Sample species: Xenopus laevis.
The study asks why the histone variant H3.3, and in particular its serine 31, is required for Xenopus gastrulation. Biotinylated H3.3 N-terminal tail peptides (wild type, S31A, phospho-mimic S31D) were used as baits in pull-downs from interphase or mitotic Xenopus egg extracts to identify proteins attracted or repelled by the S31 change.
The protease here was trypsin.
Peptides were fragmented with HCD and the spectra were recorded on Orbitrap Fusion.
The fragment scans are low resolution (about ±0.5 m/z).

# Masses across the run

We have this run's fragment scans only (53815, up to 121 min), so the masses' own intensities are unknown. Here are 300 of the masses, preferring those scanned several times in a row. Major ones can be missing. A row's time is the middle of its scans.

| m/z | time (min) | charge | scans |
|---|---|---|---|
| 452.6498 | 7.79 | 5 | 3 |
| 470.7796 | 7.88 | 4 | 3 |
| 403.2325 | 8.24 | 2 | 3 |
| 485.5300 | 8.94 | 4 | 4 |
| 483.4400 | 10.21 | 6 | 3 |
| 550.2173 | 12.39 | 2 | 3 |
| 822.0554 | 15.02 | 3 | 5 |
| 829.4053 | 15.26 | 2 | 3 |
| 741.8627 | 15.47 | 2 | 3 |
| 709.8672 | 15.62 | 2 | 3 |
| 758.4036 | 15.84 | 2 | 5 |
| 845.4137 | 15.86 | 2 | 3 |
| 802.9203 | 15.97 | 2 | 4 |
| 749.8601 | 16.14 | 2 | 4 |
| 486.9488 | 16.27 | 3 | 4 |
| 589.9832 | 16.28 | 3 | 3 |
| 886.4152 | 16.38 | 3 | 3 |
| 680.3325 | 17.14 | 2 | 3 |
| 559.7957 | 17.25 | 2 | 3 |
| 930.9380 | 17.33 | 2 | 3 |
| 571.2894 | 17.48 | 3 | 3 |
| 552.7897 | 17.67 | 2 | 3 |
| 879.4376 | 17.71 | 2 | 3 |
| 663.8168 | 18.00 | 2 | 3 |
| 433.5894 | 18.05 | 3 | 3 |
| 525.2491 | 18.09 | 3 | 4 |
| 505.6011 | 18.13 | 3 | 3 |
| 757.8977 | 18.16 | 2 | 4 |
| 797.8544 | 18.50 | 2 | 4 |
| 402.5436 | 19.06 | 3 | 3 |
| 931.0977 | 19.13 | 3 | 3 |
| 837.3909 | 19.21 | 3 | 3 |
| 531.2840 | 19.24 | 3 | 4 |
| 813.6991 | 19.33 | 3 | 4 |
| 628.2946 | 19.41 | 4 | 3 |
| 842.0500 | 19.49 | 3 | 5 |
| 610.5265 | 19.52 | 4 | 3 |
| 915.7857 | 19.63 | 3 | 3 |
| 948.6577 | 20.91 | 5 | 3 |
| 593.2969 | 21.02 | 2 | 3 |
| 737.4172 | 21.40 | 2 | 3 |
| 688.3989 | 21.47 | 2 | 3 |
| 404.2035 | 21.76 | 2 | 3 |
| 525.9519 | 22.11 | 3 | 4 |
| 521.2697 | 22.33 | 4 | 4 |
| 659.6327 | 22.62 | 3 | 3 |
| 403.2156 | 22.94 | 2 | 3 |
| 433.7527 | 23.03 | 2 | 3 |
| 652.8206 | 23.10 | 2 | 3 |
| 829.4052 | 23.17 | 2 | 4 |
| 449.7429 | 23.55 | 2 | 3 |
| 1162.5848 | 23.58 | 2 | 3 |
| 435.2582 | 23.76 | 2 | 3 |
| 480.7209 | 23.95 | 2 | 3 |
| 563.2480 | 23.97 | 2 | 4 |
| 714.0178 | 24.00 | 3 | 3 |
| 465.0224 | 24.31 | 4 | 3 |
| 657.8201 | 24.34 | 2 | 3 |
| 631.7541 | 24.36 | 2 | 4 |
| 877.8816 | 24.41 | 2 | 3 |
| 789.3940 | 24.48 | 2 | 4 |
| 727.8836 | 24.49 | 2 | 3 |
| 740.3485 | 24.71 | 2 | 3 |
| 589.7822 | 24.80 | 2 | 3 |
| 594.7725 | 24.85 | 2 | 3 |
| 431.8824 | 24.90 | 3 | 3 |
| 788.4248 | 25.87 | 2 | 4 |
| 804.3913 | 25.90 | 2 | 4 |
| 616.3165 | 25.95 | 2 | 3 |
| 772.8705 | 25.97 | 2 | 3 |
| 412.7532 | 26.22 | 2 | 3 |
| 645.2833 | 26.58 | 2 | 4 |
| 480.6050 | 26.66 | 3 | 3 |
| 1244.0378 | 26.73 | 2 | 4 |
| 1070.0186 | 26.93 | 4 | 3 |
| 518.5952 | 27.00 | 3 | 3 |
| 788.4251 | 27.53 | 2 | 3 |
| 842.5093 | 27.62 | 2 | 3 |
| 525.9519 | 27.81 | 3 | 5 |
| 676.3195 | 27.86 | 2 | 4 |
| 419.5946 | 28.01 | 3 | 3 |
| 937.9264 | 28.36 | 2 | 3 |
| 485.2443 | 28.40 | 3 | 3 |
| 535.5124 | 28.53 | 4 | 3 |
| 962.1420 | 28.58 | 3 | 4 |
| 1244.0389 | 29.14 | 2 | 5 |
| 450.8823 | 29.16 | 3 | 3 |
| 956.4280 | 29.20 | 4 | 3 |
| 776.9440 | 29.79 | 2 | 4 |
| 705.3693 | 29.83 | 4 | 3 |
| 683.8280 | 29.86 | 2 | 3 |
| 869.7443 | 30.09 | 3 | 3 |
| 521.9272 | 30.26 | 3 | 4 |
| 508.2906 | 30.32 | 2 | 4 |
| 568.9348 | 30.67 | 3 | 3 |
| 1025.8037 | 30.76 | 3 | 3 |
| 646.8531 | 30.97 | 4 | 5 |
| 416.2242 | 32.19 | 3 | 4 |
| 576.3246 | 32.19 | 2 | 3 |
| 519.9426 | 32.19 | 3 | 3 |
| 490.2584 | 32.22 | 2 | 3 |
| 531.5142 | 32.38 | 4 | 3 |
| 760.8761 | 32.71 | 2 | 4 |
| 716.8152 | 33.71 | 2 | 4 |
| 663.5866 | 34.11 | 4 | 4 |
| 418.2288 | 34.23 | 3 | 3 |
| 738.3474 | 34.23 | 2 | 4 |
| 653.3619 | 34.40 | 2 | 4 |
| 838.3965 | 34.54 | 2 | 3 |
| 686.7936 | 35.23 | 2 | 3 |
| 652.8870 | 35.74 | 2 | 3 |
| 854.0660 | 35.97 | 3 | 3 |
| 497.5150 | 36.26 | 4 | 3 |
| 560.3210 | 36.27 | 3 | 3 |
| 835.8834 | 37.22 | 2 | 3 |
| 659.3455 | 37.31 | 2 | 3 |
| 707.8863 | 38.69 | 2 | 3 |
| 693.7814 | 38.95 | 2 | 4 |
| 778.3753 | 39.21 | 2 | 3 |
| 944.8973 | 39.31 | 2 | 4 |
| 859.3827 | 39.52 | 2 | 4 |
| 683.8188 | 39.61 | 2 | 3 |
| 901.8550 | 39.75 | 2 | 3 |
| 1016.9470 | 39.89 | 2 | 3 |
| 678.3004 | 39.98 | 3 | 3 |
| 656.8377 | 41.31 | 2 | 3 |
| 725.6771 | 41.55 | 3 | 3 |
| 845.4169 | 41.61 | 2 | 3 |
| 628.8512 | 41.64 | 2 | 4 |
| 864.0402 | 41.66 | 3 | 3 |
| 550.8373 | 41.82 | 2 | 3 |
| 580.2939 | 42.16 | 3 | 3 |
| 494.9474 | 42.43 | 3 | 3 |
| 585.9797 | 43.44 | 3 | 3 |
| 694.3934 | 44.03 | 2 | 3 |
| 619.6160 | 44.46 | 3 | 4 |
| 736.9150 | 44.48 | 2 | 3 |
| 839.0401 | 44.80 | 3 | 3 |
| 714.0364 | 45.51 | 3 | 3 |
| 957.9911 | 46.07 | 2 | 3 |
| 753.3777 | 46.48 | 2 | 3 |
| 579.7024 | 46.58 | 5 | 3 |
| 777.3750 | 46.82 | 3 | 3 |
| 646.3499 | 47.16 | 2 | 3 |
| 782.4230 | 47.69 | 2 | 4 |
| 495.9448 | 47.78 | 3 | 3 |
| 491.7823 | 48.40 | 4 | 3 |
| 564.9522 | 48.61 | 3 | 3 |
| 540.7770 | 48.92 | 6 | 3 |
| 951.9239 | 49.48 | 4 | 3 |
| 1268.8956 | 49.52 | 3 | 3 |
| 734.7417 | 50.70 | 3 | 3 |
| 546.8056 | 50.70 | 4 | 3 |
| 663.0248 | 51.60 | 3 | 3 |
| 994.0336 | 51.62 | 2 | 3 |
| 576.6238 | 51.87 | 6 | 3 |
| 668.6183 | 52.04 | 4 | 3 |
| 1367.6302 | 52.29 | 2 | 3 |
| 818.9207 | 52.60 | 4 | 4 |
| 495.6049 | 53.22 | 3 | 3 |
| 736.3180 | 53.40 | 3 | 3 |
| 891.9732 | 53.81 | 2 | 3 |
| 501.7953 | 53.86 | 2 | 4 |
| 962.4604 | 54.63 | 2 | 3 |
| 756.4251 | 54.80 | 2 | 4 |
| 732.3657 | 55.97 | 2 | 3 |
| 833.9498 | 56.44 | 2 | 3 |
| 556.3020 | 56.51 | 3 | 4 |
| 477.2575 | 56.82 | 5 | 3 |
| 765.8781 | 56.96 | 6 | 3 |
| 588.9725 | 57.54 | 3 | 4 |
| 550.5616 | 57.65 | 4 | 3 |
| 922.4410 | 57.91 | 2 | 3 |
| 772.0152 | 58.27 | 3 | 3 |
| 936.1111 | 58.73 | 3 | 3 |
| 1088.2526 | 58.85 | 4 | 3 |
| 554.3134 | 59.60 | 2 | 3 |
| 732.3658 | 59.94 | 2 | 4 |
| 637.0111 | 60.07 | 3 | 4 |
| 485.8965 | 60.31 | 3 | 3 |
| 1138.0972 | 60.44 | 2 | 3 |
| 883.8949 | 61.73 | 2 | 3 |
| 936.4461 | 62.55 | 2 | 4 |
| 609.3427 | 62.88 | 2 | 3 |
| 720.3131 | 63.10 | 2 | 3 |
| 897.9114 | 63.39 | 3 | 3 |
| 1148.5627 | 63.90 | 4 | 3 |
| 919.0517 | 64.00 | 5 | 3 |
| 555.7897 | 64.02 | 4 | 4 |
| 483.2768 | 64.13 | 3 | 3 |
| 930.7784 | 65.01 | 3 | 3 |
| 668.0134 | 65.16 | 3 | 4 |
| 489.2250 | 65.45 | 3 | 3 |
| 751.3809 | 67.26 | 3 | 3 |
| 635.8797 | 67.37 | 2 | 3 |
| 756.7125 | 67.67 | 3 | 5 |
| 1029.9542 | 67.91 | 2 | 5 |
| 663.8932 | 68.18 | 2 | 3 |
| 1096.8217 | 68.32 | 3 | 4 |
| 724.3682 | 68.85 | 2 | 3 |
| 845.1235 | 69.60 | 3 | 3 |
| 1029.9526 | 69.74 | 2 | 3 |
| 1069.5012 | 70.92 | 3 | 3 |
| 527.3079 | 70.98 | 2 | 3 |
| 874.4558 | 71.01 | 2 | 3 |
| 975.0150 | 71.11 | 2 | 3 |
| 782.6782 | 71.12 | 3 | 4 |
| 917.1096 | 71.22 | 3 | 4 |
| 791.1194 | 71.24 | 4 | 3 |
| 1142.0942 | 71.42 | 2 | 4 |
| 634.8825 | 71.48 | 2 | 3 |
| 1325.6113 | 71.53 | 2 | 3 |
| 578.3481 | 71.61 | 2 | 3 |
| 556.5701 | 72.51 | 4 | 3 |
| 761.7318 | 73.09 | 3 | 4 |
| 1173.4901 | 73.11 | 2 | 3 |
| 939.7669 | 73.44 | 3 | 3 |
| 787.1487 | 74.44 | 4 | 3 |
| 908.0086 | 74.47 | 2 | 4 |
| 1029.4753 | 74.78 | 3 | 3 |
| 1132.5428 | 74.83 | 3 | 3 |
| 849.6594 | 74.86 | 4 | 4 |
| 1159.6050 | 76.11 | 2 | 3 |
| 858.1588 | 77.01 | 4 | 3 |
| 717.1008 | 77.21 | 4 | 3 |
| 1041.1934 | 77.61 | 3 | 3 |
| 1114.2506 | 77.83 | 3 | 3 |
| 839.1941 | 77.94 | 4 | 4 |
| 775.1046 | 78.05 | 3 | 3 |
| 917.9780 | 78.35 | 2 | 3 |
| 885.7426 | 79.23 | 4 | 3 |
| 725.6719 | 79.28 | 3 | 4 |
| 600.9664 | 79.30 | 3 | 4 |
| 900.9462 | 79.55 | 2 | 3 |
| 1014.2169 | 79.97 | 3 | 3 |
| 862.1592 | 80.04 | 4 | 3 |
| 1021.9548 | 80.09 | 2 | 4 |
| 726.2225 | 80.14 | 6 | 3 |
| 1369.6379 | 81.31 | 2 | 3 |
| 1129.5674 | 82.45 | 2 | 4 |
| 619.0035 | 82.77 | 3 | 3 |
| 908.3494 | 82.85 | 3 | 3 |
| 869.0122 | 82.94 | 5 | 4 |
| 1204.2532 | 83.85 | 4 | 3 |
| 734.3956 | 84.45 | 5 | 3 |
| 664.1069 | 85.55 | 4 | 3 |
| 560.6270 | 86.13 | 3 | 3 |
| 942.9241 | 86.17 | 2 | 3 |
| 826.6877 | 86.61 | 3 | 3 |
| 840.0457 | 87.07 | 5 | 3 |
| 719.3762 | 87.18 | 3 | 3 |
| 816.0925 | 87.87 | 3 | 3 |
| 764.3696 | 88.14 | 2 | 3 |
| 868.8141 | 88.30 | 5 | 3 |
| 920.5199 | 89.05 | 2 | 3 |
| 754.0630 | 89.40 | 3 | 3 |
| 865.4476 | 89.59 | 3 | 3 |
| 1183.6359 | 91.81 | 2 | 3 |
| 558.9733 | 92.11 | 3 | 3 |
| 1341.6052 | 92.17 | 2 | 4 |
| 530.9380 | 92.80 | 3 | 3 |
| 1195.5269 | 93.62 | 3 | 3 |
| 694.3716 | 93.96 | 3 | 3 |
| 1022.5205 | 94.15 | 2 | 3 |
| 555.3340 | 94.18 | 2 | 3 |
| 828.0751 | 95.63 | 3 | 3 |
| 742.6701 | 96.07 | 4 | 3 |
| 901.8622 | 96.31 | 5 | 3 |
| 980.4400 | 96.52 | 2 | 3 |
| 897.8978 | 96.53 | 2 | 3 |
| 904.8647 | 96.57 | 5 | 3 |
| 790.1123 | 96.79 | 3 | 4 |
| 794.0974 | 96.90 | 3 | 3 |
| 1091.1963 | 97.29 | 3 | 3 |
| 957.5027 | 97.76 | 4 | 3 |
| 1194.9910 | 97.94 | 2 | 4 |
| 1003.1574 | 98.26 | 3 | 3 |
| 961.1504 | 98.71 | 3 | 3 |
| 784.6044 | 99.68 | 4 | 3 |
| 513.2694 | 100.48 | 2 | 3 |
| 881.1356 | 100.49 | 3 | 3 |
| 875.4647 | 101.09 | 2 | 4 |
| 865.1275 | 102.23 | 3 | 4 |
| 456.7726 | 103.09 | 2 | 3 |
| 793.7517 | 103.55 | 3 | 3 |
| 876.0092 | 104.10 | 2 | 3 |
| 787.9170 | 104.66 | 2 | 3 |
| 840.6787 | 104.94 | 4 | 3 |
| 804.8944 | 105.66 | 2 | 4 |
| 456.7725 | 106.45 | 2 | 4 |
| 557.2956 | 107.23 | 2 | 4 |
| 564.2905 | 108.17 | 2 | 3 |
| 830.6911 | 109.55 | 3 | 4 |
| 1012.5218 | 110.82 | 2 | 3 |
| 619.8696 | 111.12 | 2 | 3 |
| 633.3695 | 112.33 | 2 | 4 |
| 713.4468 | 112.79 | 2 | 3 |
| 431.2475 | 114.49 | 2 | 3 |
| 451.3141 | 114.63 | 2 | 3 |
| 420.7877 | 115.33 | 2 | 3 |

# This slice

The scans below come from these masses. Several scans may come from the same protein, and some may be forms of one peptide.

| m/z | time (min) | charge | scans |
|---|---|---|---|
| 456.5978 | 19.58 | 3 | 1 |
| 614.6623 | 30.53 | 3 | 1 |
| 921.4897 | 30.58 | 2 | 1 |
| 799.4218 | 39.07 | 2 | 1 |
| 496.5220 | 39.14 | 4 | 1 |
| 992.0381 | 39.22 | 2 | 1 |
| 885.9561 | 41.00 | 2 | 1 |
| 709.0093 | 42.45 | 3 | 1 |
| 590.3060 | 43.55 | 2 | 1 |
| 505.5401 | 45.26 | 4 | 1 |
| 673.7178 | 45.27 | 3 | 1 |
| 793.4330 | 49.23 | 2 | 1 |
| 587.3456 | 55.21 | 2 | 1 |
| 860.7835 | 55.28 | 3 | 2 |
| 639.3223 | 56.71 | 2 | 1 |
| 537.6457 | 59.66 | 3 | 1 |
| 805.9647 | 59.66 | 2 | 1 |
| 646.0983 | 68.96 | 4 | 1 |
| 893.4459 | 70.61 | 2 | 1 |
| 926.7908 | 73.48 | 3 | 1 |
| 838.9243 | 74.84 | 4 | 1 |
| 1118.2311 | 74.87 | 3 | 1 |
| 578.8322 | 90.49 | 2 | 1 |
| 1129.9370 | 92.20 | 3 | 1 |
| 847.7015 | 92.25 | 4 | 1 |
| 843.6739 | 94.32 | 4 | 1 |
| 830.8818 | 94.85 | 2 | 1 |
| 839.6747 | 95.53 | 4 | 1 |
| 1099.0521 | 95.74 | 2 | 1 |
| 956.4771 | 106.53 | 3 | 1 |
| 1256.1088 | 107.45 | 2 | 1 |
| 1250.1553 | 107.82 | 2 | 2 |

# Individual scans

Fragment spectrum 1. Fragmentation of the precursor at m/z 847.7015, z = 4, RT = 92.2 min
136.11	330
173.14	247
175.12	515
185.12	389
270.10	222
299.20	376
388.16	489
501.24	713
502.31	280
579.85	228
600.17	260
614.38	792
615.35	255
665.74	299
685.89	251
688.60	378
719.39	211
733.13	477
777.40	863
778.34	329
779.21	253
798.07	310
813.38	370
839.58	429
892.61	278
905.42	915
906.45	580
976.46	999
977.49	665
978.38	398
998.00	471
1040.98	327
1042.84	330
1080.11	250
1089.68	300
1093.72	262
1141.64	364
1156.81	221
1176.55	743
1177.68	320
Interpreted peaks: 976.46 = y8; 905.42 = y7; 777.40 = y6; 614.38 = y5; 1176.55 = y10; 501.24 = y4; 977.49 = y8 isotope; 906.45 = y7 isotope; 175.12 = y1; 388.16 = y3; 185.12 = b2; 299.20 = b3; 136.11 = imm(Y); 778.34 = y6 isotope; 1040.98 = b21-H2O++; 1177.68 = y10 isotope; 798.07 = b15++ or y22+++; 1089.68 = y9; 502.31 = y4 isotope; 615.35 = y5 isotope
Candidate sequences:
#1 IANPVEGSNDRQVTITGSTASISLAQYLINVR | 0.90

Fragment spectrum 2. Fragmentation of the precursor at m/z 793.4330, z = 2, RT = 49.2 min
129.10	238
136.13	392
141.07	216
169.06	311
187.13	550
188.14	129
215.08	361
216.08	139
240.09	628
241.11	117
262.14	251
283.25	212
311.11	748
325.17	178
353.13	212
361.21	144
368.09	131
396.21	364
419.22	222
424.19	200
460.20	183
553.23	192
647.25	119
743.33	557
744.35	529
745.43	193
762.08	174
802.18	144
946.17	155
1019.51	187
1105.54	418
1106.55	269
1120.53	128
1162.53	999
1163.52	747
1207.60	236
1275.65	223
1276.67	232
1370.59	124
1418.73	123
Interpreted peaks: 1162.53 = y11; 311.11 = b4; 1163.52 = y11 isotope; 240.09 = b3; 1105.54 = y10; 136.13 = imm(Y); 396.21 = a5; 169.06 = b2; 1106.55 = y10 isotope; 262.14 = y2; 129.10 = y1-H2O; 1207.60 = b13-H2O; 1275.65 = y12; 141.07 = a2; 283.25 = a4; 424.19 = b5; 553.23 = y10++; 460.20 = y4; 361.21 = y3
Candidate sequences:
#1 APAAIGPYSQAVVVDK | 0.99

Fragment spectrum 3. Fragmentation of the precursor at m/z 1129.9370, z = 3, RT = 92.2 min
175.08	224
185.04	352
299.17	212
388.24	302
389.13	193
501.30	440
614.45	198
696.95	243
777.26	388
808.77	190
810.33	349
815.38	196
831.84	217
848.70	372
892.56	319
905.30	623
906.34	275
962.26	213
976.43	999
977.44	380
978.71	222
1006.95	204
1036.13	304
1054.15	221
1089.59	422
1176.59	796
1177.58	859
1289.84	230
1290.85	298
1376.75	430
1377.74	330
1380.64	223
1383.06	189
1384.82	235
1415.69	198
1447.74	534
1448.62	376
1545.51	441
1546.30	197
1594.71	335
Same neutral mass as scan 1, at another charge and at about the same time. Shared peaks include that scan's y3, y4, y5, y6, y7, y8, y9 and y10.
Interpreted peaks: 976.43 = y8; 1176.59 = y10; 905.30 = y7; 1447.74 = y13; 1545.51 = y29++; 501.30 = y4; 1376.75 = y12; 1089.59 = y9; 777.26 = y6; 977.44 = y8 isotope; 1448.62 = y13 isotope; 848.70 = b16++; 185.04 = b2; 1594.71 = b15; 1377.74 = y12 isotope; 388.24 = y3; 906.34 = y7 isotope; 1289.84 = y11; 175.08 = y1; 1380.64 = b13; 1054.15 = y20++; 962.26 = b19-H2O++ or b19-NH3++; 299.17 = b3; 1006.95 = b20++; 614.45 = y5; 1383.06 = y26++
Candidate sequences:
#1 IANPVEGSNDRQVTITGSTASISLAQYLINVR | 0.99

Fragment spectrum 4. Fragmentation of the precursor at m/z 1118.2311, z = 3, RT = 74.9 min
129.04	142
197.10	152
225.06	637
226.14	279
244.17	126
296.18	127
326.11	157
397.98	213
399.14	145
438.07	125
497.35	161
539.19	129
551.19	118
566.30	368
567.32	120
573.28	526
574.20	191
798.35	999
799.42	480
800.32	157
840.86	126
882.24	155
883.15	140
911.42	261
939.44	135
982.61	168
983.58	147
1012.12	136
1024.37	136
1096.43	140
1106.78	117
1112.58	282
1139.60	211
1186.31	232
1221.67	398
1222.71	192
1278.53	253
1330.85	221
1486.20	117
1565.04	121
Interpreted peaks: 798.35 = y7; 225.06 = b2; 573.28 = y5; 799.42 = y7 isotope; 1221.67 = b24++; 1112.58 = precursor-H2O+++; 911.42 = y8; 1278.53 = b25++; 1186.31 = b23++; 1330.85 = y12; 1139.60 = b12; 574.20 = y5 isotope; 982.61 = y9 or y18++; 326.11 = b3; 197.10 = a2; 129.04 = y1-H2O; 1024.37 = b11; 1012.12 = b20++; 539.19 = b6; 840.86 = b17++; 1565.04 = y30++; 1486.20 = y28++
Candidate sequences:
#1 SHTGGVSLDAVDLHGAYTIQGQYAIPQPDLTK | 0.90

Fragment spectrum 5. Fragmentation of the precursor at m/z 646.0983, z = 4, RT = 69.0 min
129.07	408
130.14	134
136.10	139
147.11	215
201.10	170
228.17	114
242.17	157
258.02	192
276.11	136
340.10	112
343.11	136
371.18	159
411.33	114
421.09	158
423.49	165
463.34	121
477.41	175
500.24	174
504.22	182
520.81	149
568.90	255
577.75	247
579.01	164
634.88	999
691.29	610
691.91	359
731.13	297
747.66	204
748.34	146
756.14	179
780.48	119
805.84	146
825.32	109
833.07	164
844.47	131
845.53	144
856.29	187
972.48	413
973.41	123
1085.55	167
Interpreted peaks: 634.88 = b11++; 691.29 = b12++; 972.48 = y9; 129.07 = y1-H2O; 577.75 = b10++; 147.11 = y1; 504.22 = y4; 477.41 = b8++; 1085.55 = y10; 833.07 = b15++; 520.81 = b9++; 748.34 = b13++; 343.11 = b3-H2O; 276.11 = a2; 844.47 = y7; 973.41 = y9 isotope
Candidate sequences:
#1 FRGHLDNISNNLLIGAINIENNK picked at isotope +2 | 0.98

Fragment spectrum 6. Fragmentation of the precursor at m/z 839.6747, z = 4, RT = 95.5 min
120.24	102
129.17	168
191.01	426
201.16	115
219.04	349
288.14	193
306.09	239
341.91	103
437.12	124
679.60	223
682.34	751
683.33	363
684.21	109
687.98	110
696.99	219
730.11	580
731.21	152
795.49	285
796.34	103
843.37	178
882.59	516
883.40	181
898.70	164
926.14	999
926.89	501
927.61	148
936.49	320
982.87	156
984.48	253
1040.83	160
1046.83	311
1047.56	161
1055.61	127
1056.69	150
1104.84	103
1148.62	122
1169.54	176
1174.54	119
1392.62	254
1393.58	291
Interpreted peaks: 926.14 = y18++; 682.34 = y6; 730.11 = y14++; 882.59 = y17++; 191.01 = a2; 683.33 = y6 isotope; 219.04 = b2; 936.49 = y26+++; 1046.83 = y29+++; 795.49 = y15++; 1392.62 = b12; 984.48 = y9; 306.09 = b3; 679.60 = y13++; 696.99 = b12++; 288.14 = y2; 1169.54 = y22++; 898.70 = y25+++; 982.87 = y19++; 1055.61 = y10; 437.12 = b4; 1148.62 = b10; 1104.84 = y21++; 341.91 = y6++
Candidate sequences:
#1 AFSMIIDKLEEDISSSMTNSTASSKPPVTLR | 0.99

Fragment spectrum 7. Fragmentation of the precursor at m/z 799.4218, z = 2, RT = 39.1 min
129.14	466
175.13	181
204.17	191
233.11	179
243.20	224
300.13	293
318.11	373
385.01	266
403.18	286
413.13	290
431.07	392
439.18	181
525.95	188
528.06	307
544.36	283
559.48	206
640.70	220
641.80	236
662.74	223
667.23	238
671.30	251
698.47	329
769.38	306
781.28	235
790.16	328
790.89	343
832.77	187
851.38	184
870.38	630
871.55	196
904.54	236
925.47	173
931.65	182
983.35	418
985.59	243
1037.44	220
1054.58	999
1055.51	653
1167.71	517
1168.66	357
Interpreted peaks: 1054.58 = y10; 1055.51 = y10 isotope; 870.38 = y8; 1167.71 = y11; 129.14 = y1-H2O; 983.35 = y9; 431.07 = b4; 318.11 = b3; 1168.66 = y11 isotope; 790.89 = precursor-H2O++; 698.47 = y6; 528.06 = y10++; 769.38 = y7; 300.13 = b3-H2O; 413.13 = b4-H2O; 403.18 = a4; 544.36 = b5; 243.20 = b2-H2O; 1037.44 = b10 or y10-NH3; 871.55 = y8 isotope; 204.17 = y2; 233.11 = a2
Candidate sequences:
#1 EMGLIAITAHQTQGK | 0.99

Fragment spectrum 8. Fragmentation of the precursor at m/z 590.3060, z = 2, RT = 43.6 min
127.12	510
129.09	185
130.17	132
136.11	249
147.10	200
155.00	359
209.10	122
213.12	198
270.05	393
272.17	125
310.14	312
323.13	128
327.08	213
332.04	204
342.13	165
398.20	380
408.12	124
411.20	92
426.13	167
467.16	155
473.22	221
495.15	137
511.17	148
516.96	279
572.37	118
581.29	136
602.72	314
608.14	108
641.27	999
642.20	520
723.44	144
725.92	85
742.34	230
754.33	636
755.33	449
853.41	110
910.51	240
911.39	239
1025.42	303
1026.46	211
Interpreted peaks: 641.27 = y5; 754.33 = y6; 642.20 = y5 isotope; 127.12 = a2; 270.05 = b3; 155.00 = b2; 310.14 = y2; 1025.42 = y9; 136.11 = imm(Y); 910.51 = y8; 473.22 = y3; 327.08 = b4; 1026.46 = y9 isotope; 147.10 = y1; 129.09 = y1-H2O; 426.13 = b5; 581.29 = precursor-H2O++; 408.12 = b5-H2O; 853.41 = y7
Candidate sequences:
#1 GPDGVLPAYYK | 0.99

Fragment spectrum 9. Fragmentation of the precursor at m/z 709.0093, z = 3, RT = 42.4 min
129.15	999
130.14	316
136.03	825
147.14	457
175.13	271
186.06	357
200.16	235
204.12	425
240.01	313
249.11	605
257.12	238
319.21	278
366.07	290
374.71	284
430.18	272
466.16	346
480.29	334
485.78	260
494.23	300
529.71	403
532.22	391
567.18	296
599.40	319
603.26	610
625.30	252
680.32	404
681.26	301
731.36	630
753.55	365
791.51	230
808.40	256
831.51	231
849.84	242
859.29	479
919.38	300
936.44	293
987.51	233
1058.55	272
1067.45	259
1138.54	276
Interpreted peaks: 129.15 = a1 or y1-H2O; 136.03 = imm(Y); 731.36 = b6; 603.26 = b5; 859.29 = b7; 147.14 = y1; 204.12 = y2; 680.32 = y6; 529.71 = b9++; 532.22 = b4; 186.06 = y2-H2O; 466.16 = y4; 919.38 = y8-NH3; 494.23 = b8++; 567.18 = y5; 936.44 = y8; 366.07 = b6++; 319.21 = y3; 1138.54 = y10; 430.18 = b7++; 1058.55 = b9; 1067.45 = y9; 808.40 = y7; 625.30 = y11-NH3++ or y11-H2O++; 987.51 = b8
Candidate sequences:
#1 RPDYAQQQAMQQLTFDGK | 0.99

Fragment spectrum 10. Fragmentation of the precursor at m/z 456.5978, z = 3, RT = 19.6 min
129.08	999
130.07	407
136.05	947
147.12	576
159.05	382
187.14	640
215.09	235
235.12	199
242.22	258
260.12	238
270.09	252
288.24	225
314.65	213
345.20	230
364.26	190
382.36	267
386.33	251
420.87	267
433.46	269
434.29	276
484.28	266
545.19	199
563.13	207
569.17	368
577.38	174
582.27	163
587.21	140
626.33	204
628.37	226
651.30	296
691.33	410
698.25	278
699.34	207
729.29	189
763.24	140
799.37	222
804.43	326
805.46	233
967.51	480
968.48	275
Interpreted peaks: 129.08 = y1-H2O; 136.05 = imm(Y); 187.14 = a2; 147.12 = y1; 967.51 = y8; 691.33 = y6; 804.43 = y7; 434.29 = y4; 968.48 = y8 isotope; 484.28 = y8++; 242.22 = y2-H2O; 260.12 = y2; 215.09 = b2; 563.13 = y5; 577.38 = y10++
Candidate sequences:
#1 ITSVYLKESSLK | 0.99

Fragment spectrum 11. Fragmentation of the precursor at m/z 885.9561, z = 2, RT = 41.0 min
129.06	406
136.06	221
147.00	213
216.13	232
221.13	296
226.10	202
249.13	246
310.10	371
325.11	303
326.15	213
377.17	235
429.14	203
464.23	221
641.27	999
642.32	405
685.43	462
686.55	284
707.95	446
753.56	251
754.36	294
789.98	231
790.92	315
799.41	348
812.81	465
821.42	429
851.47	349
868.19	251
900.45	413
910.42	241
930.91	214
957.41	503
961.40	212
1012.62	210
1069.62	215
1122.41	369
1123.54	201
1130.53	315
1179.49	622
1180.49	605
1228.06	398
Against scan 8, this peptide measures about 591.30 Da heavier. Shared peaks include that scan's y1, y2, y5, y6 and y8.
Interpreted peaks: 641.27 = y5; 1179.49 = y11; 812.81 = b15++; 129.06 = y1-H2O; 642.32 = y5 isotope; 310.10 = y2; 1122.41 = y10; 1130.53 = b11; 221.13 = a2; 754.36 = y6; 249.13 = b2; 910.42 = y8; 377.17 = b3; 136.06 = imm(Y); 464.23 = b4; 147.00 = y1; 1123.54 = y10 isotope
Candidate sequences:
#1 TFQSKGPDGVLPAYYK | 0.99

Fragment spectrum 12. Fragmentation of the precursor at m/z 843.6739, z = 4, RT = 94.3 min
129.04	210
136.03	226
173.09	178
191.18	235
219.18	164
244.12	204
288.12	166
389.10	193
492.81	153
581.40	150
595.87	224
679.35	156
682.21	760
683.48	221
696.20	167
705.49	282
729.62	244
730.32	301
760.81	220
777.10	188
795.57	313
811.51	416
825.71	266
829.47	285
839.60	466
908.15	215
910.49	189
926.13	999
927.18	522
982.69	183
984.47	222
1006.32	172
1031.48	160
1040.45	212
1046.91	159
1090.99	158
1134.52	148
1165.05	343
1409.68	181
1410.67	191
Compared with scan 6, this peptide measures about 16.00 Da heavier. Recurring here: that scan's b2, y2, y6, y9, y14++, y15++, y18++ and y19++.
Interpreted peaks: 926.13 = y18++; 682.21 = y6; 811.51 = y23-H2O+++; 795.57 = y15++; 730.32 = y14++; 984.47 = y9; 1040.45 = y20++; 389.10 = y3; 982.69 = y19++; 288.12 = y2; 219.18 = b2; 679.35 = b6 or y13++; 492.81 = y9++
Candidate sequences:
#1 AFSM(ox)IIDKLEEDISSSMTNSTASSKPPVTLR | 0.90

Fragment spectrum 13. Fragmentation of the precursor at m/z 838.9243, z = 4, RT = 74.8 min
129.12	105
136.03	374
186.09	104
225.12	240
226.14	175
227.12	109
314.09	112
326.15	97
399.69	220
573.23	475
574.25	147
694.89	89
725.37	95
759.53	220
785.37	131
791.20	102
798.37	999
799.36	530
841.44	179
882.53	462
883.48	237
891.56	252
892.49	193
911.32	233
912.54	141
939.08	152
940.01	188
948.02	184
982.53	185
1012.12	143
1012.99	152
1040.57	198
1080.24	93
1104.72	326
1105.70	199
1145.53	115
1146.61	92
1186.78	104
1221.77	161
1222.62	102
The same neutral mass as scan 4, in a different charge state and at about the same time. Recurring here: that scan's b2, b3, b20++, b24++, y5, y7 and y8.
Interpreted peaks: 798.37 = y7; 799.36 = y7 isotope; 573.23 = y5; 882.53 = b18-H2O++; 136.03 = imm(Y); 1104.72 = b22++; 891.56 = b18++; 225.12 = b2; 911.32 = y8; 399.69 = y7++; 759.53 = b16++; 1040.57 = b21++; 982.53 = y9; 948.02 = b19++; 1221.77 = b24++; 939.08 = b19-H2O++ or y26+++; 574.25 = y5 isotope; 1012.12 = b20++; 1145.53 = y10; 314.09 = b7++; 129.12 = y1-H2O; 791.20 = b23+++; 326.15 = b3; 1146.61 = y10 isotope
Candidate sequences:
#1 SHTGGVSLDAVDLHGAYTIQGQYAIPQPDLTK | 0.90

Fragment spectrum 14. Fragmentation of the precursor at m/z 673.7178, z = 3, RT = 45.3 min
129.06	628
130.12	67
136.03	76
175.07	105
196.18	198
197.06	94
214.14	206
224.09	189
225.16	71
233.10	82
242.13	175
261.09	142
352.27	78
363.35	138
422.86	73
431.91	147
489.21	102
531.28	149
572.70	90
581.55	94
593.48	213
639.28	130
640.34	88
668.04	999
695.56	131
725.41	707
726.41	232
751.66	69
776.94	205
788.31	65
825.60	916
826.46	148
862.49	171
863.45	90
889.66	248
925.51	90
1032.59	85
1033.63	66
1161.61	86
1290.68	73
Interpreted peaks: 668.04 = precursor-H2O+++; 825.60 = y14++; 725.41 = y6; 889.66 = y15++; 726.41 = y6 isotope; 593.48 = y15+++; 214.14 = a2; 776.94 = y13++; 224.09 = b2-H2O; 242.13 = b2; 862.49 = y7; 431.91 = y7++; 363.35 = y6++; 695.56 = y12++; 639.28 = b11-NH3++ or b11-H2O++; 175.07 = y1; 581.55 = y10++; 863.45 = y7 isotope; 1161.61 = y10; 1032.59 = y9; 352.27 = b3-H2O; 136.03 = imm(Y); 1290.68 = y11; 1033.63 = y9 isotope
Candidate sequences:
#1 QLKPYVEEGLHPQVIIR | 0.99

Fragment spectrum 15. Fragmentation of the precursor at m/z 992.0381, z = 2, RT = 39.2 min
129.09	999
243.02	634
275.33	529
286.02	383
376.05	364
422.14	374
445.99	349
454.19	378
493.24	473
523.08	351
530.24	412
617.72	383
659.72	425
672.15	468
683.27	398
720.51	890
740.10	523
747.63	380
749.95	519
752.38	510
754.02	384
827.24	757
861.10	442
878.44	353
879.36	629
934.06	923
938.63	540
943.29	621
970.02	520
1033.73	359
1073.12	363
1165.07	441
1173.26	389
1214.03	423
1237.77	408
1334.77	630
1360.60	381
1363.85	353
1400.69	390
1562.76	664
Interpreted peaks: 129.09 = y1-H2O; 720.51 = y7; 827.24 = b9; 1334.77 = b14; 275.33 = y2; 493.24 = y4; 1400.69 = y13; 422.14 = y3; 878.44 = y18++
Candidate sequences:
#1 VQGGGALEDSHLVAGVAFKK | 0.90

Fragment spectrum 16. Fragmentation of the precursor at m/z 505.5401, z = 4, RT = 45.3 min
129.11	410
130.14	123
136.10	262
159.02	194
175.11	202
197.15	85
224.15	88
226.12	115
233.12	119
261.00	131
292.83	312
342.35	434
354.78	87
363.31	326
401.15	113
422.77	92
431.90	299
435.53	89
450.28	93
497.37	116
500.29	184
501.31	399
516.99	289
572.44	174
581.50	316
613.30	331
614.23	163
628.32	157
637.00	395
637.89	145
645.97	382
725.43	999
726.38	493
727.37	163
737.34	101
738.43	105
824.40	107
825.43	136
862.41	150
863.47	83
Same neutral mass as scan 14, in a different charge state and at about the same time. Shared peaks include scan 14's y1, y6, y6++, y7, y7++, y10++ and y14++.
Interpreted peaks: 725.43 = y6; 726.38 = y6 isotope; 501.31 = precursor-H2O++++; 637.00 = y11-H2O++; 645.97 = y11++; 613.30 = b5-NH3; 363.31 = y6++; 581.50 = y10++; 431.90 = y7++; 516.99 = y9++; 136.10 = imm(Y); 175.11 = y1; 500.29 = y4; 614.23 = b5-NH3 isotope; 628.32 = y5; 862.41 = y7; 825.43 = y14++; 401.15 = y3; 450.28 = b4-NH3; 224.15 = b2-H2O; 863.47 = y7 isotope
Candidate sequences:
#1 QLKPYVEEGLHPQVIIR | 0.99

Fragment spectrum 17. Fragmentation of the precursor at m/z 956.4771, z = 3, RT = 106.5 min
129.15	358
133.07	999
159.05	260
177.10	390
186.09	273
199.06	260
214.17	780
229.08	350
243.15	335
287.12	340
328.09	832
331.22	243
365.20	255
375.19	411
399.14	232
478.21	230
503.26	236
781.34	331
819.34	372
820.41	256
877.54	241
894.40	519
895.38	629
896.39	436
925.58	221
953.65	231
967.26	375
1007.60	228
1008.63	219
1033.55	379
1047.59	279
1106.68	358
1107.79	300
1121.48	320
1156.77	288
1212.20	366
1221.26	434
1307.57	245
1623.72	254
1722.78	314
Interpreted peaks: 328.09 = b3; 214.17 = b2 or b4++; 894.40 = y7; 1221.26 = y20++; 375.19 = y3; 1212.20 = y20-H2O++; 781.34 = y6; 1121.48 = y9; 1156.77 = y19++; 186.09 = a2; 159.05 = imm(W); 1307.57 = y10; 877.54 = y7-NH3; 503.26 = y4; 399.14 = a4; 953.65 = y16++; 1007.60 = y8
Candidate sequences:
#1 VNNVEDYQAIVDAEWNILYDKLDK | 0.99

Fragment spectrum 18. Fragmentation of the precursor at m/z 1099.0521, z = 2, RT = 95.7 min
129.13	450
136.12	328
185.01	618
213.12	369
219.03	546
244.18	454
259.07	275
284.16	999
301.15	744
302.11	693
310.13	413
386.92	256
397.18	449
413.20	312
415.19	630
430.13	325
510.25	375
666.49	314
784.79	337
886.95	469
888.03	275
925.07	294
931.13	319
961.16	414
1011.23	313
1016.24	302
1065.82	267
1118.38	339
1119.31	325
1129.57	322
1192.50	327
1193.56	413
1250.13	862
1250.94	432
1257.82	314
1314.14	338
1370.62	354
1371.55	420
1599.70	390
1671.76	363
Interpreted peaks: 284.16 = b3-H2O; 415.19 = b4; 185.01 = b2-H2O; 129.13 = y1-H2O; 397.18 = b4-H2O; 310.13 = y2; 510.25 = b5-H2O; 1370.62 = y11; 136.12 = imm(Y); 666.49 = y5
Candidate sequences:
#1 TTVLLADINDFNDVNEIYK | 0.90

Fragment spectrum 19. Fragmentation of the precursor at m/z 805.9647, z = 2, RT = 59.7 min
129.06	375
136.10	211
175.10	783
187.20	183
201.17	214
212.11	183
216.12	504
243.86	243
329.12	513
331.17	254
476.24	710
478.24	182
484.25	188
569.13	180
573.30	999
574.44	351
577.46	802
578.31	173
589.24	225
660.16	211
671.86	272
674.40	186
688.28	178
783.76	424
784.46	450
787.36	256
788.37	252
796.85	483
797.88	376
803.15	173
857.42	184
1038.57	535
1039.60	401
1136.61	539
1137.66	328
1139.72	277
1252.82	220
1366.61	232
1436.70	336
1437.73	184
Interpreted peaks: 573.30 = y5; 577.46 = y10++; 175.10 = y1; 1038.57 = b9; 329.12 = b3; 216.12 = b2; 796.85 = precursor-H2O++; 1039.60 = b9 isotope; 574.44 = y5 isotope; 1436.70 = b13; 1139.72 = b10; 787.36 = y7; 1252.82 = b11; 1437.73 = b13 isotope; 688.28 = y6
Candidate sequences:
#1 TNIEPLRVDTLIAR | 0.99

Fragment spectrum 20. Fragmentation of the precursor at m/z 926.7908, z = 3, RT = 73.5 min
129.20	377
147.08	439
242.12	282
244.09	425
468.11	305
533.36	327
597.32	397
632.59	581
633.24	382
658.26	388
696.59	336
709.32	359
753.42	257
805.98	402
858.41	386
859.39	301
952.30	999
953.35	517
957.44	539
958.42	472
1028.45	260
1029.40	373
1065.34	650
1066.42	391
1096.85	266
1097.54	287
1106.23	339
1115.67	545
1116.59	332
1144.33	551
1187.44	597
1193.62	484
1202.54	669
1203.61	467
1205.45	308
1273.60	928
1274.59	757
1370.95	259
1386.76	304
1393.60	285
Interpreted peaks: 952.30 = b8; 1273.60 = y13; 1274.59 = y13 isotope; 1202.54 = y12; 1065.34 = b9; 1115.67 = y11; 957.44 = y9; 953.35 = b8 isotope; 1203.61 = y12 isotope; 147.08 = y1; 244.09 = y2; 597.32 = b10++; 1066.42 = b9 isotope; 658.26 = y6; 858.41 = y8; 633.24 = b11++; 709.32 = b6; 1116.59 = y11 isotope; 533.36 = b9++; 1386.76 = y14; 1097.54 = y11-H2O; 1028.45 = y10; 753.42 = b13++
Candidate sequences:
#1 NHQDDVNELQAQIASSAVTVEVDAPK | 0.99

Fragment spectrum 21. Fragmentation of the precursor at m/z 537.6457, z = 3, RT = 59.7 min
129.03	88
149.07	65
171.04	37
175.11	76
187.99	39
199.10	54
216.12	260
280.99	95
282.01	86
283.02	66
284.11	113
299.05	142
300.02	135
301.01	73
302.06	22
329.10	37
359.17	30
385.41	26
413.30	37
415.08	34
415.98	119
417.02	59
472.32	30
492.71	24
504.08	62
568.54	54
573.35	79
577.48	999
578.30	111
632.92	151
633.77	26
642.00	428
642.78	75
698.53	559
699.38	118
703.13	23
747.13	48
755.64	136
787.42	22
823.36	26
The same neutral mass as scan 19, in a different charge state and at about the same time. Recurring here: scan 19's b2, b3, y1, y5, y7 and y10++.
Interpreted peaks: 577.48 = y10++; 698.53 = y12++; 642.00 = y11++; 216.12 = b2; 632.92 = y11-H2O++; 755.64 = y13++; 573.35 = y5; 175.11 = y1; 199.10 = b2-NH3; 329.10 = b3; 359.17 = y3; 787.42 = y7
Candidate sequences:
#1 TNIEPLRVDTLIAR | 0.99

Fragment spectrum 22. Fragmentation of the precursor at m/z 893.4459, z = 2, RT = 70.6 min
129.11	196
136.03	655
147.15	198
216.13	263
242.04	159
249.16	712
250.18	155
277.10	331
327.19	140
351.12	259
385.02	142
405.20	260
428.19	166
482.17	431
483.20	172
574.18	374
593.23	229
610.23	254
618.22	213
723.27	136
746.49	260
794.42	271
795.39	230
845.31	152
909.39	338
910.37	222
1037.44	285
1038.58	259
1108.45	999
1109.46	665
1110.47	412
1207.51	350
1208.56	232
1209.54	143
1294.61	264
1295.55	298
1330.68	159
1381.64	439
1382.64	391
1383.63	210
Interpreted peaks: 1108.45 = y10; 249.16 = a2; 1109.46 = y10 isotope; 1381.64 = y13; 482.17 = y4; 1382.64 = y13 isotope; 1207.51 = y11; 909.39 = y8; 277.10 = b2; 1037.44 = y9; 794.42 = y7; 1294.61 = y12; 405.20 = b3; 746.49 = y14-H2O++; 351.12 = y3; 610.23 = y5; 1208.56 = y11 isotope; 593.23 = y5-NH3; 910.37 = y8 isotope; 147.15 = y1; 129.11 = y1-H2O; 483.20 = y4 isotope; 723.27 = y6
Candidate sequences:
#1 YLQSSVAQDALQMGFK | 0.99

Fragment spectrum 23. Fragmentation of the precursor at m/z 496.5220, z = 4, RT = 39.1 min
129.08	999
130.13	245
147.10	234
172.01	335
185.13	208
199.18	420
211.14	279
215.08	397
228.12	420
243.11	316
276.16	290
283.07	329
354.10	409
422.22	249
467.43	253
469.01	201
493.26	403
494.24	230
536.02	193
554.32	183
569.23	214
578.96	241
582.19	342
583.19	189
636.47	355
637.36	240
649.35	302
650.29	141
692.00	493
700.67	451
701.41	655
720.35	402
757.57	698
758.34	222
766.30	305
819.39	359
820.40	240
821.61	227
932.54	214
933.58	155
Same neutral mass as scan 15, in a different charge state and at about the same time. The peaks in common include scan 15's y3, y4 and y7.
Interpreted peaks: 129.08 = y1-H2O; 757.57 = y14++; 700.67 = y13++; 228.12 = b2; 493.26 = y4; 720.35 = y7; 819.39 = y8; 636.47 = y12++; 649.35 = y6; 211.14 = b2-NH3; 422.22 = y3; 578.96 = y11++; 820.40 = y8 isotope; 147.10 = y1; 932.54 = y9; 933.58 = y9 isotope; 650.29 = y6 isotope
Candidate sequences:
#1 VQGGGALEDSHLVAGVAFKK | 0.99

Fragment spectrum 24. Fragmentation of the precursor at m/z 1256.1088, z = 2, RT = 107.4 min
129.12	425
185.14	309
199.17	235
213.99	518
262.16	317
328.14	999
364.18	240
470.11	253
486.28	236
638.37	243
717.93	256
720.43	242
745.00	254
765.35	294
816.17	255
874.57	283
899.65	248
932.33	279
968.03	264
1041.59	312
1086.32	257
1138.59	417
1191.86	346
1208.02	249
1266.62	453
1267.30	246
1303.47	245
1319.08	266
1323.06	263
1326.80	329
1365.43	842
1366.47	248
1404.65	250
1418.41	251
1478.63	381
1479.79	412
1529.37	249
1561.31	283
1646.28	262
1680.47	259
Interpreted peaks: 328.14 = b3; 1365.43 = y11; 213.99 = b2; 1266.62 = y10; 129.12 = y1-H2O; 1479.79 = y12 isotope; 1478.63 = y12; 262.16 = y2; 765.35 = y6; 816.17 = b7-H2O; 1366.47 = y11 isotope
Candidate sequences:
#1 VNNVEDYQAIVDAEWNILYDK | 0.90

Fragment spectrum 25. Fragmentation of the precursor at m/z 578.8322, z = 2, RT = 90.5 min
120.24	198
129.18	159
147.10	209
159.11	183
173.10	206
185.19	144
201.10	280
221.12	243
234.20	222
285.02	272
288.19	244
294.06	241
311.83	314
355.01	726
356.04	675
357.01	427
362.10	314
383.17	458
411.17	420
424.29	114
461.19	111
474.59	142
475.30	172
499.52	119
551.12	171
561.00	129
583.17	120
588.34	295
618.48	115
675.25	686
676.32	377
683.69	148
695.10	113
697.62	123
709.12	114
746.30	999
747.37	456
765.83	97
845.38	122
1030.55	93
Interpreted peaks: 746.30 = y7; 675.25 = y6; 383.17 = a4; 747.37 = y7 isotope; 411.17 = b4; 676.32 = y6 isotope; 311.83 = b3; 362.10 = y3; 588.34 = y5; 294.06 = b3-H2O; 234.20 = y2; 147.10 = y1; 475.30 = y4; 551.12 = b6-H2O; 129.18 = y1-H2O; 845.38 = y8
Candidate sequences:
#1 (pyro)-QSLVASLIQSK | 0.99

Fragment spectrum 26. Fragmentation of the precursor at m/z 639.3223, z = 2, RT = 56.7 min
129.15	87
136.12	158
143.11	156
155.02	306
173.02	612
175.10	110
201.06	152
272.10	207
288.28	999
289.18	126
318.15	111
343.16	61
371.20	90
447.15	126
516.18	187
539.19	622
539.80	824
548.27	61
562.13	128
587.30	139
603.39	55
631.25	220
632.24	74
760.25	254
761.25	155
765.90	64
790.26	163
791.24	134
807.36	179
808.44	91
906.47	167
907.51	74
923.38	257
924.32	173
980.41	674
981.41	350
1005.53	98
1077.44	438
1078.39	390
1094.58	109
Interpreted peaks: 288.28 = y2; 980.41 = y8; 539.19 = y9++; 173.02 = a2; 1077.44 = y9; 981.41 = y8 isotope; 923.38 = y7; 760.25 = y6; 631.25 = y5; 516.18 = y4; 924.32 = y7 isotope; 136.12 = imm(Y); 761.25 = y6 isotope; 201.06 = b2; 175.10 = y1; 632.24 = y5 isotope
Candidate sequences:
#1 SIPGYEDIDLR | 0.99

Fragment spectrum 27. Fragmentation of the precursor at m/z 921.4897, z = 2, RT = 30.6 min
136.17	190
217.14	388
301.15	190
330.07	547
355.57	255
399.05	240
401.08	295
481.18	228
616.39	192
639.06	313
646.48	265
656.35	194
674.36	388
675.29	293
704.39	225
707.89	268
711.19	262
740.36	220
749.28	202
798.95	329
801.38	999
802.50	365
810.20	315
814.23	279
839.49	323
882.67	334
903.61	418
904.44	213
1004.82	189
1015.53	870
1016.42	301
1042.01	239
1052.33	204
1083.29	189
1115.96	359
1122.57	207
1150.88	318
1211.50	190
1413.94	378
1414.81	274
Interpreted peaks: 801.38 = y7; 1015.53 = y9; 330.07 = b3; 217.14 = b2; 1413.94 = y13; 802.50 = y7 isotope; 1016.42 = y9 isotope; 401.08 = a4; 1414.81 = y13 isotope; 711.19 = b7-NH3; 704.39 = y6; 1211.50 = y11-NH3
Candidate sequences:
#1 SELVANNVTLPSGEQRK | 0.90

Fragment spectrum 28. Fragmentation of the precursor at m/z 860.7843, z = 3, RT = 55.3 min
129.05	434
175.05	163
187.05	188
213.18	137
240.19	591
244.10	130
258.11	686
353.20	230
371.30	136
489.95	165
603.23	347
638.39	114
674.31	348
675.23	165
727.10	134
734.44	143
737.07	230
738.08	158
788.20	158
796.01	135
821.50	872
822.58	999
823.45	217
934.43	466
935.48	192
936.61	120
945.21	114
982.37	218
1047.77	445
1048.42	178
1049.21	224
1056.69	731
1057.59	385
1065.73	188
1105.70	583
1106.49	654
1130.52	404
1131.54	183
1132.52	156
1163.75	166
Interpreted peaks: 821.50 = y8; 1056.69 = y20-H3PO4++ or y19++; 258.11 = b3; 1105.70 = y20++; 934.43 = y9; 129.05 = a2; 1130.52 = y11; 674.31 = y7; 603.23 = y6; 353.20 = b4-H2O; 935.48 = y9 isotope; 1131.54 = y11 isotope; 1048.42 = y19-NH3++ or y19-H2O++; 1163.75 = y22-H3PO4++; 675.23 = y7 isotope; 175.05 = y1; 371.30 = b4; 244.10 = y2-H2O; 945.21 = b17-H2O++
Candidate sequences:
#1 GVTIPYRPKPSSS(ph)PVIFAGGQVSR | 0.60
#2 GVTIPY(ph)RPKPSSSPVIFAGGQVSR | 0.10
#3 GVTIPYRPKPS(ph)SSPVIFAGGQVSR | 0.10
#4 GVTIPYRPKPSS(ph)SPVIFAGGQVSR | 0.10
#5 anything else | 0.10
The peaks do not settle the modification site.

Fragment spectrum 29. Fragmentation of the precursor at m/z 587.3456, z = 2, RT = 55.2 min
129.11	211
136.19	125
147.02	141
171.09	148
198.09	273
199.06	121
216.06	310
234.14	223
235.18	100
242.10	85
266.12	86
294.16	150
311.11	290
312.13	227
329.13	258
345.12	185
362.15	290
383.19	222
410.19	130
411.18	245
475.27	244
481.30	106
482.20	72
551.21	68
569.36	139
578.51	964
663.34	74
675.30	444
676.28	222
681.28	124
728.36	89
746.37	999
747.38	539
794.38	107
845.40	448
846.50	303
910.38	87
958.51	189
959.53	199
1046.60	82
Compared with scan 25, this peptide measures about 17.03 Da heavier. Shared peaks include that scan's y1, y2, y3, y4, y6, y7 and y8. Shifted by that mass: scan 25's b3 to 329.13.
Interpreted peaks: 746.37 = y7; 578.51 = precursor-H2O++; 747.38 = y7 isotope; 845.40 = y8; 675.30 = y6; 216.06 = b2; 846.50 = y8 isotope; 362.15 = y3; 311.11 = b3-H2O; 198.09 = b2-H2O; 329.13 = b3; 411.18 = b4-NH3; 475.27 = y4; 234.14 = y2; 676.28 = y6 isotope; 129.11 = y1-H2O; 958.51 = y9; 345.12 = y3-NH3; 147.02 = y1; 410.19 = b4-H2O; 681.28 = b7-H2O; 794.38 = b8-H2O; 481.30 = b5-H2O; 728.36 = y7-H2O
Candidate sequences:
#1 QSLVASLIQSK | 0.99

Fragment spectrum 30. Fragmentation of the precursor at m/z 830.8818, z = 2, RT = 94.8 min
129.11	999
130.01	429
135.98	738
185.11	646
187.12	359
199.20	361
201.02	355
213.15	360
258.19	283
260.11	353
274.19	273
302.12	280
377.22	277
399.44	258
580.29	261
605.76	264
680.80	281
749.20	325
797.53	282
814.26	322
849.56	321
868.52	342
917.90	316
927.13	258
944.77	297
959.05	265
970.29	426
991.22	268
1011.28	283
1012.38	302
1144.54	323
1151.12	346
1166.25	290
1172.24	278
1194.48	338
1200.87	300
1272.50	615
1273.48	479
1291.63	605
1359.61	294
Interpreted peaks: 129.11 = y1-H2O; 135.98 = imm(Y); 1272.50 = y10; 1273.48 = y10 isotope; 260.11 = y2; 849.56 = y7; 1012.38 = y8; 1359.61 = y11; 680.80 = y11++; 302.12 = b2; 274.19 = a2
Candidate sequences:
#1 DWSPYYMTIEDLK | 0.90

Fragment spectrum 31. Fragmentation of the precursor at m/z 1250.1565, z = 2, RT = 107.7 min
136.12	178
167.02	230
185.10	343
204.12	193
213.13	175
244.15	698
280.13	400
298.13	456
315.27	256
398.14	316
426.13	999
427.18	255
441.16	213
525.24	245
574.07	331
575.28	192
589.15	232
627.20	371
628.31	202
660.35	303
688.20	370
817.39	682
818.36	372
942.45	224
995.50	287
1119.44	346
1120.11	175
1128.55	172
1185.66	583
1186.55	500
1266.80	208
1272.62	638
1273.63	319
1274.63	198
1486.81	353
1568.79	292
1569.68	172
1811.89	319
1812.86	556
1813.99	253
Interpreted peaks: 244.15 = y2; 817.39 = y7; 1272.62 = y12; 1185.66 = y11; 1186.55 = y11 isotope; 818.36 = y7 isotope; 688.20 = b6; 1486.81 = y14; 1119.44 = y21++; 1273.63 = y12 isotope; 1811.89 = y17; 660.35 = a6; 995.50 = b9-H2O; 136.12 = imm(Y); 1128.55 = b10
Candidate sequences:
#1 VYPSLQPDIDVSPSLAPLFTDPK | 0.90

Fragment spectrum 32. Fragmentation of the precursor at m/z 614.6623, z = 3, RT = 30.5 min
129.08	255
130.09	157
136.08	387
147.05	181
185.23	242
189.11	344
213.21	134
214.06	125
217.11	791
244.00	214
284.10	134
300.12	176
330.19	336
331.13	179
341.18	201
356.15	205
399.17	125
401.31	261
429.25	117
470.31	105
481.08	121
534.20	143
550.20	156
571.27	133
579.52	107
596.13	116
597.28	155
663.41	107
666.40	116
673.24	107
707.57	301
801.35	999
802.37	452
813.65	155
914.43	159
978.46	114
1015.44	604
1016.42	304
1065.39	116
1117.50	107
The same neutral mass as scan 27, in a different charge state and at about the same time. Shared peaks include scan 27's b2, b3, y7 and y9.
Interpreted peaks: 801.35 = y7; 217.11 = b2; 1015.44 = y9; 802.37 = y7 isotope; 189.11 = a2; 330.19 = b3; 1016.42 = y9 isotope; 707.57 = y13++; 401.31 = y7++; 129.08 = y1-H2O; 147.05 = y1; 914.43 = y8; 597.28 = b6-NH3; 813.65 = y15++; 429.25 = b4
Candidate sequences:
#1 SELVANNVTLPSGEQRK | 0.90

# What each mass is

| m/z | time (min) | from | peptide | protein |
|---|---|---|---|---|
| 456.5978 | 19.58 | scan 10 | ITSVYLKESSLK | hlcs.L |
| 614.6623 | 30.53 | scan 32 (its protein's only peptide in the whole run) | SELVANNVTLPSGEQRK | tmpo.L (rests on one peptide) |
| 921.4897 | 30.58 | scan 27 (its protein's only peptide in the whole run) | SELVANNVTLPSGEQRK | tmpo.L (rests on one peptide) |
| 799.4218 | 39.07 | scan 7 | EMGLIAITAHQTQGK | hlcs.L |
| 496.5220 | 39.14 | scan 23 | VQGGGALEDSHLVAGVAFKK | T-complex protein 1 subunit eta (Q7ZYP8) |
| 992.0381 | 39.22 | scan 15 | VQGGGALEDSHLVAGVAFKK | T-complex protein 1 subunit eta (Q7ZYP8) |
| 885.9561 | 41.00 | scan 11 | TFQSKGPDGVLPAYYK | hlcs.L |
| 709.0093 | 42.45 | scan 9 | RPDYAQQQAMQQLTFDGK | wdr33.L |
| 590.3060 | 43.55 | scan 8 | GPDGVLPAYYK | hlcs.L |
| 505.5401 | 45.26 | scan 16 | QLKPYVEEGLHPQVIIR | T-complex protein 1 subunit eta (Q7ZYP8) |
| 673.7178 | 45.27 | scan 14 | QLKPYVEEGLHPQVIIR | T-complex protein 1 subunit eta (Q7ZYP8) |
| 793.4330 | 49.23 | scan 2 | APAAIGPYSQAVVVDK | rida.L |
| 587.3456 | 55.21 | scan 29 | QSLVASLIQSK | birc7-a |
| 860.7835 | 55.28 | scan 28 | GVTIPYRPKPSSS(ph)PVIFAGGQVSR (site uncertain) | pcbp3.L |
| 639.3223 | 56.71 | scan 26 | SIPGYEDIDLR | hlcs.L |
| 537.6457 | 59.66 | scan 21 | TNIEPLRVDTLIAR | hlcs.L |
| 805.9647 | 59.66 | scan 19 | TNIEPLRVDTLIAR | hlcs.L |
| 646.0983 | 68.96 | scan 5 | FRGHLDNISNNLLIGAINIENNK picked at isotope +2 | aco2.L |
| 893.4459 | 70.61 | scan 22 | YLQSSVAQDALQMGFK | birc7-a |
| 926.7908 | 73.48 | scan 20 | NHQDDVNELQAQIASSAVTVEVDAPK | krt18-a (or a close relative) |
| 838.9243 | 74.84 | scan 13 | SHTGGVSLDAVDLHGAYTIQGQYAIPQPDLTK | pcbp3.L |
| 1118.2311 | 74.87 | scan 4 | SHTGGVSLDAVDLHGAYTIQGQYAIPQPDLTK | pcbp3.L |
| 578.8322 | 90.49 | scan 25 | (pyro)-QSLVASLIQSK | birc7-a |
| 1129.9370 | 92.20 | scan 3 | IANPVEGSNDRQVTITGSTASISLAQYLINVR | pcbp3.L |
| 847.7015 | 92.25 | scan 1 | IANPVEGSNDRQVTITGSTASISLAQYLINVR | pcbp3.L |
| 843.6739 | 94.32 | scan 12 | AFSM(ox)IIDKLEEDISSSMTNSTASSKPPVTLR | pcbp3.L |
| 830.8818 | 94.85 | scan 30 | DWSPYYMTIEDLK | krt18-a (or a close relative) |
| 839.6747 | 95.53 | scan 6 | AFSMIIDKLEEDISSSMTNSTASSKPPVTLR | pcbp3.L |
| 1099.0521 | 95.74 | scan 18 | TTVLLADINDFNDVNEIYK | rida.L |
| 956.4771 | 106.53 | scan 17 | VNNVEDYQAIVDAEWNILYDKLDK | T-complex protein 1 subunit eta (Q7ZYP8) |
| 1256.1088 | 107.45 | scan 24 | VNNVEDYQAIVDAEWNILYDK | T-complex protein 1 subunit eta (Q7ZYP8) |
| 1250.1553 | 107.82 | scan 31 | VYPSLQPDIDVSPSLAPLFTDPK | hlcs.L |

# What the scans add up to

- Scans 1, 3, 4, 6, 12, 13 and 28: 4 peptides of K Homology domain-containing protein (pcbp3.L, A0A974DR24). These scans cover residues 71-101, 173-196, 213-244 and 311-342 of its 353 residues.
- Scans 2 and 18: 2 peptides of 2-iminobutanoate/2-iminopropanoate deaminase (rida.L, Q6NTT0). These scans cover residues 14-29 and 79-97 of its 139 residues.
- Scans 7, 8, 10, 11, 19, 21, 26 and 31: 7 peptides of Biotin--protein ligase (hlcs.L, A0A1L8HCG6). These scans cover residues 172-183, 550-572, 620-634, 683-693, 754-767 and 778-793 of its 853 residues.
- Scans 14, 15, 16, 17, 23 and 24: 4 peptides of T-complex protein 1 subunit eta (LOC495278, Q7ZYP8). These scans cover residues 125-141, 218-237 and 276-299 of its 561 residues.
- Scans 20 and 30: 2 peptides of Keratin, type I cytoskeletal 18-A (krt18-a, P08802). These scans cover residues 123-135 and 214-239 of its 428 residues.
- Scans 22, 25 and 29: 2 peptides of Baculoviral IAP repeat-containing protein 7-A (birc7-a, Q8JHV9). These scans cover residues 260-286 of its 401 residues.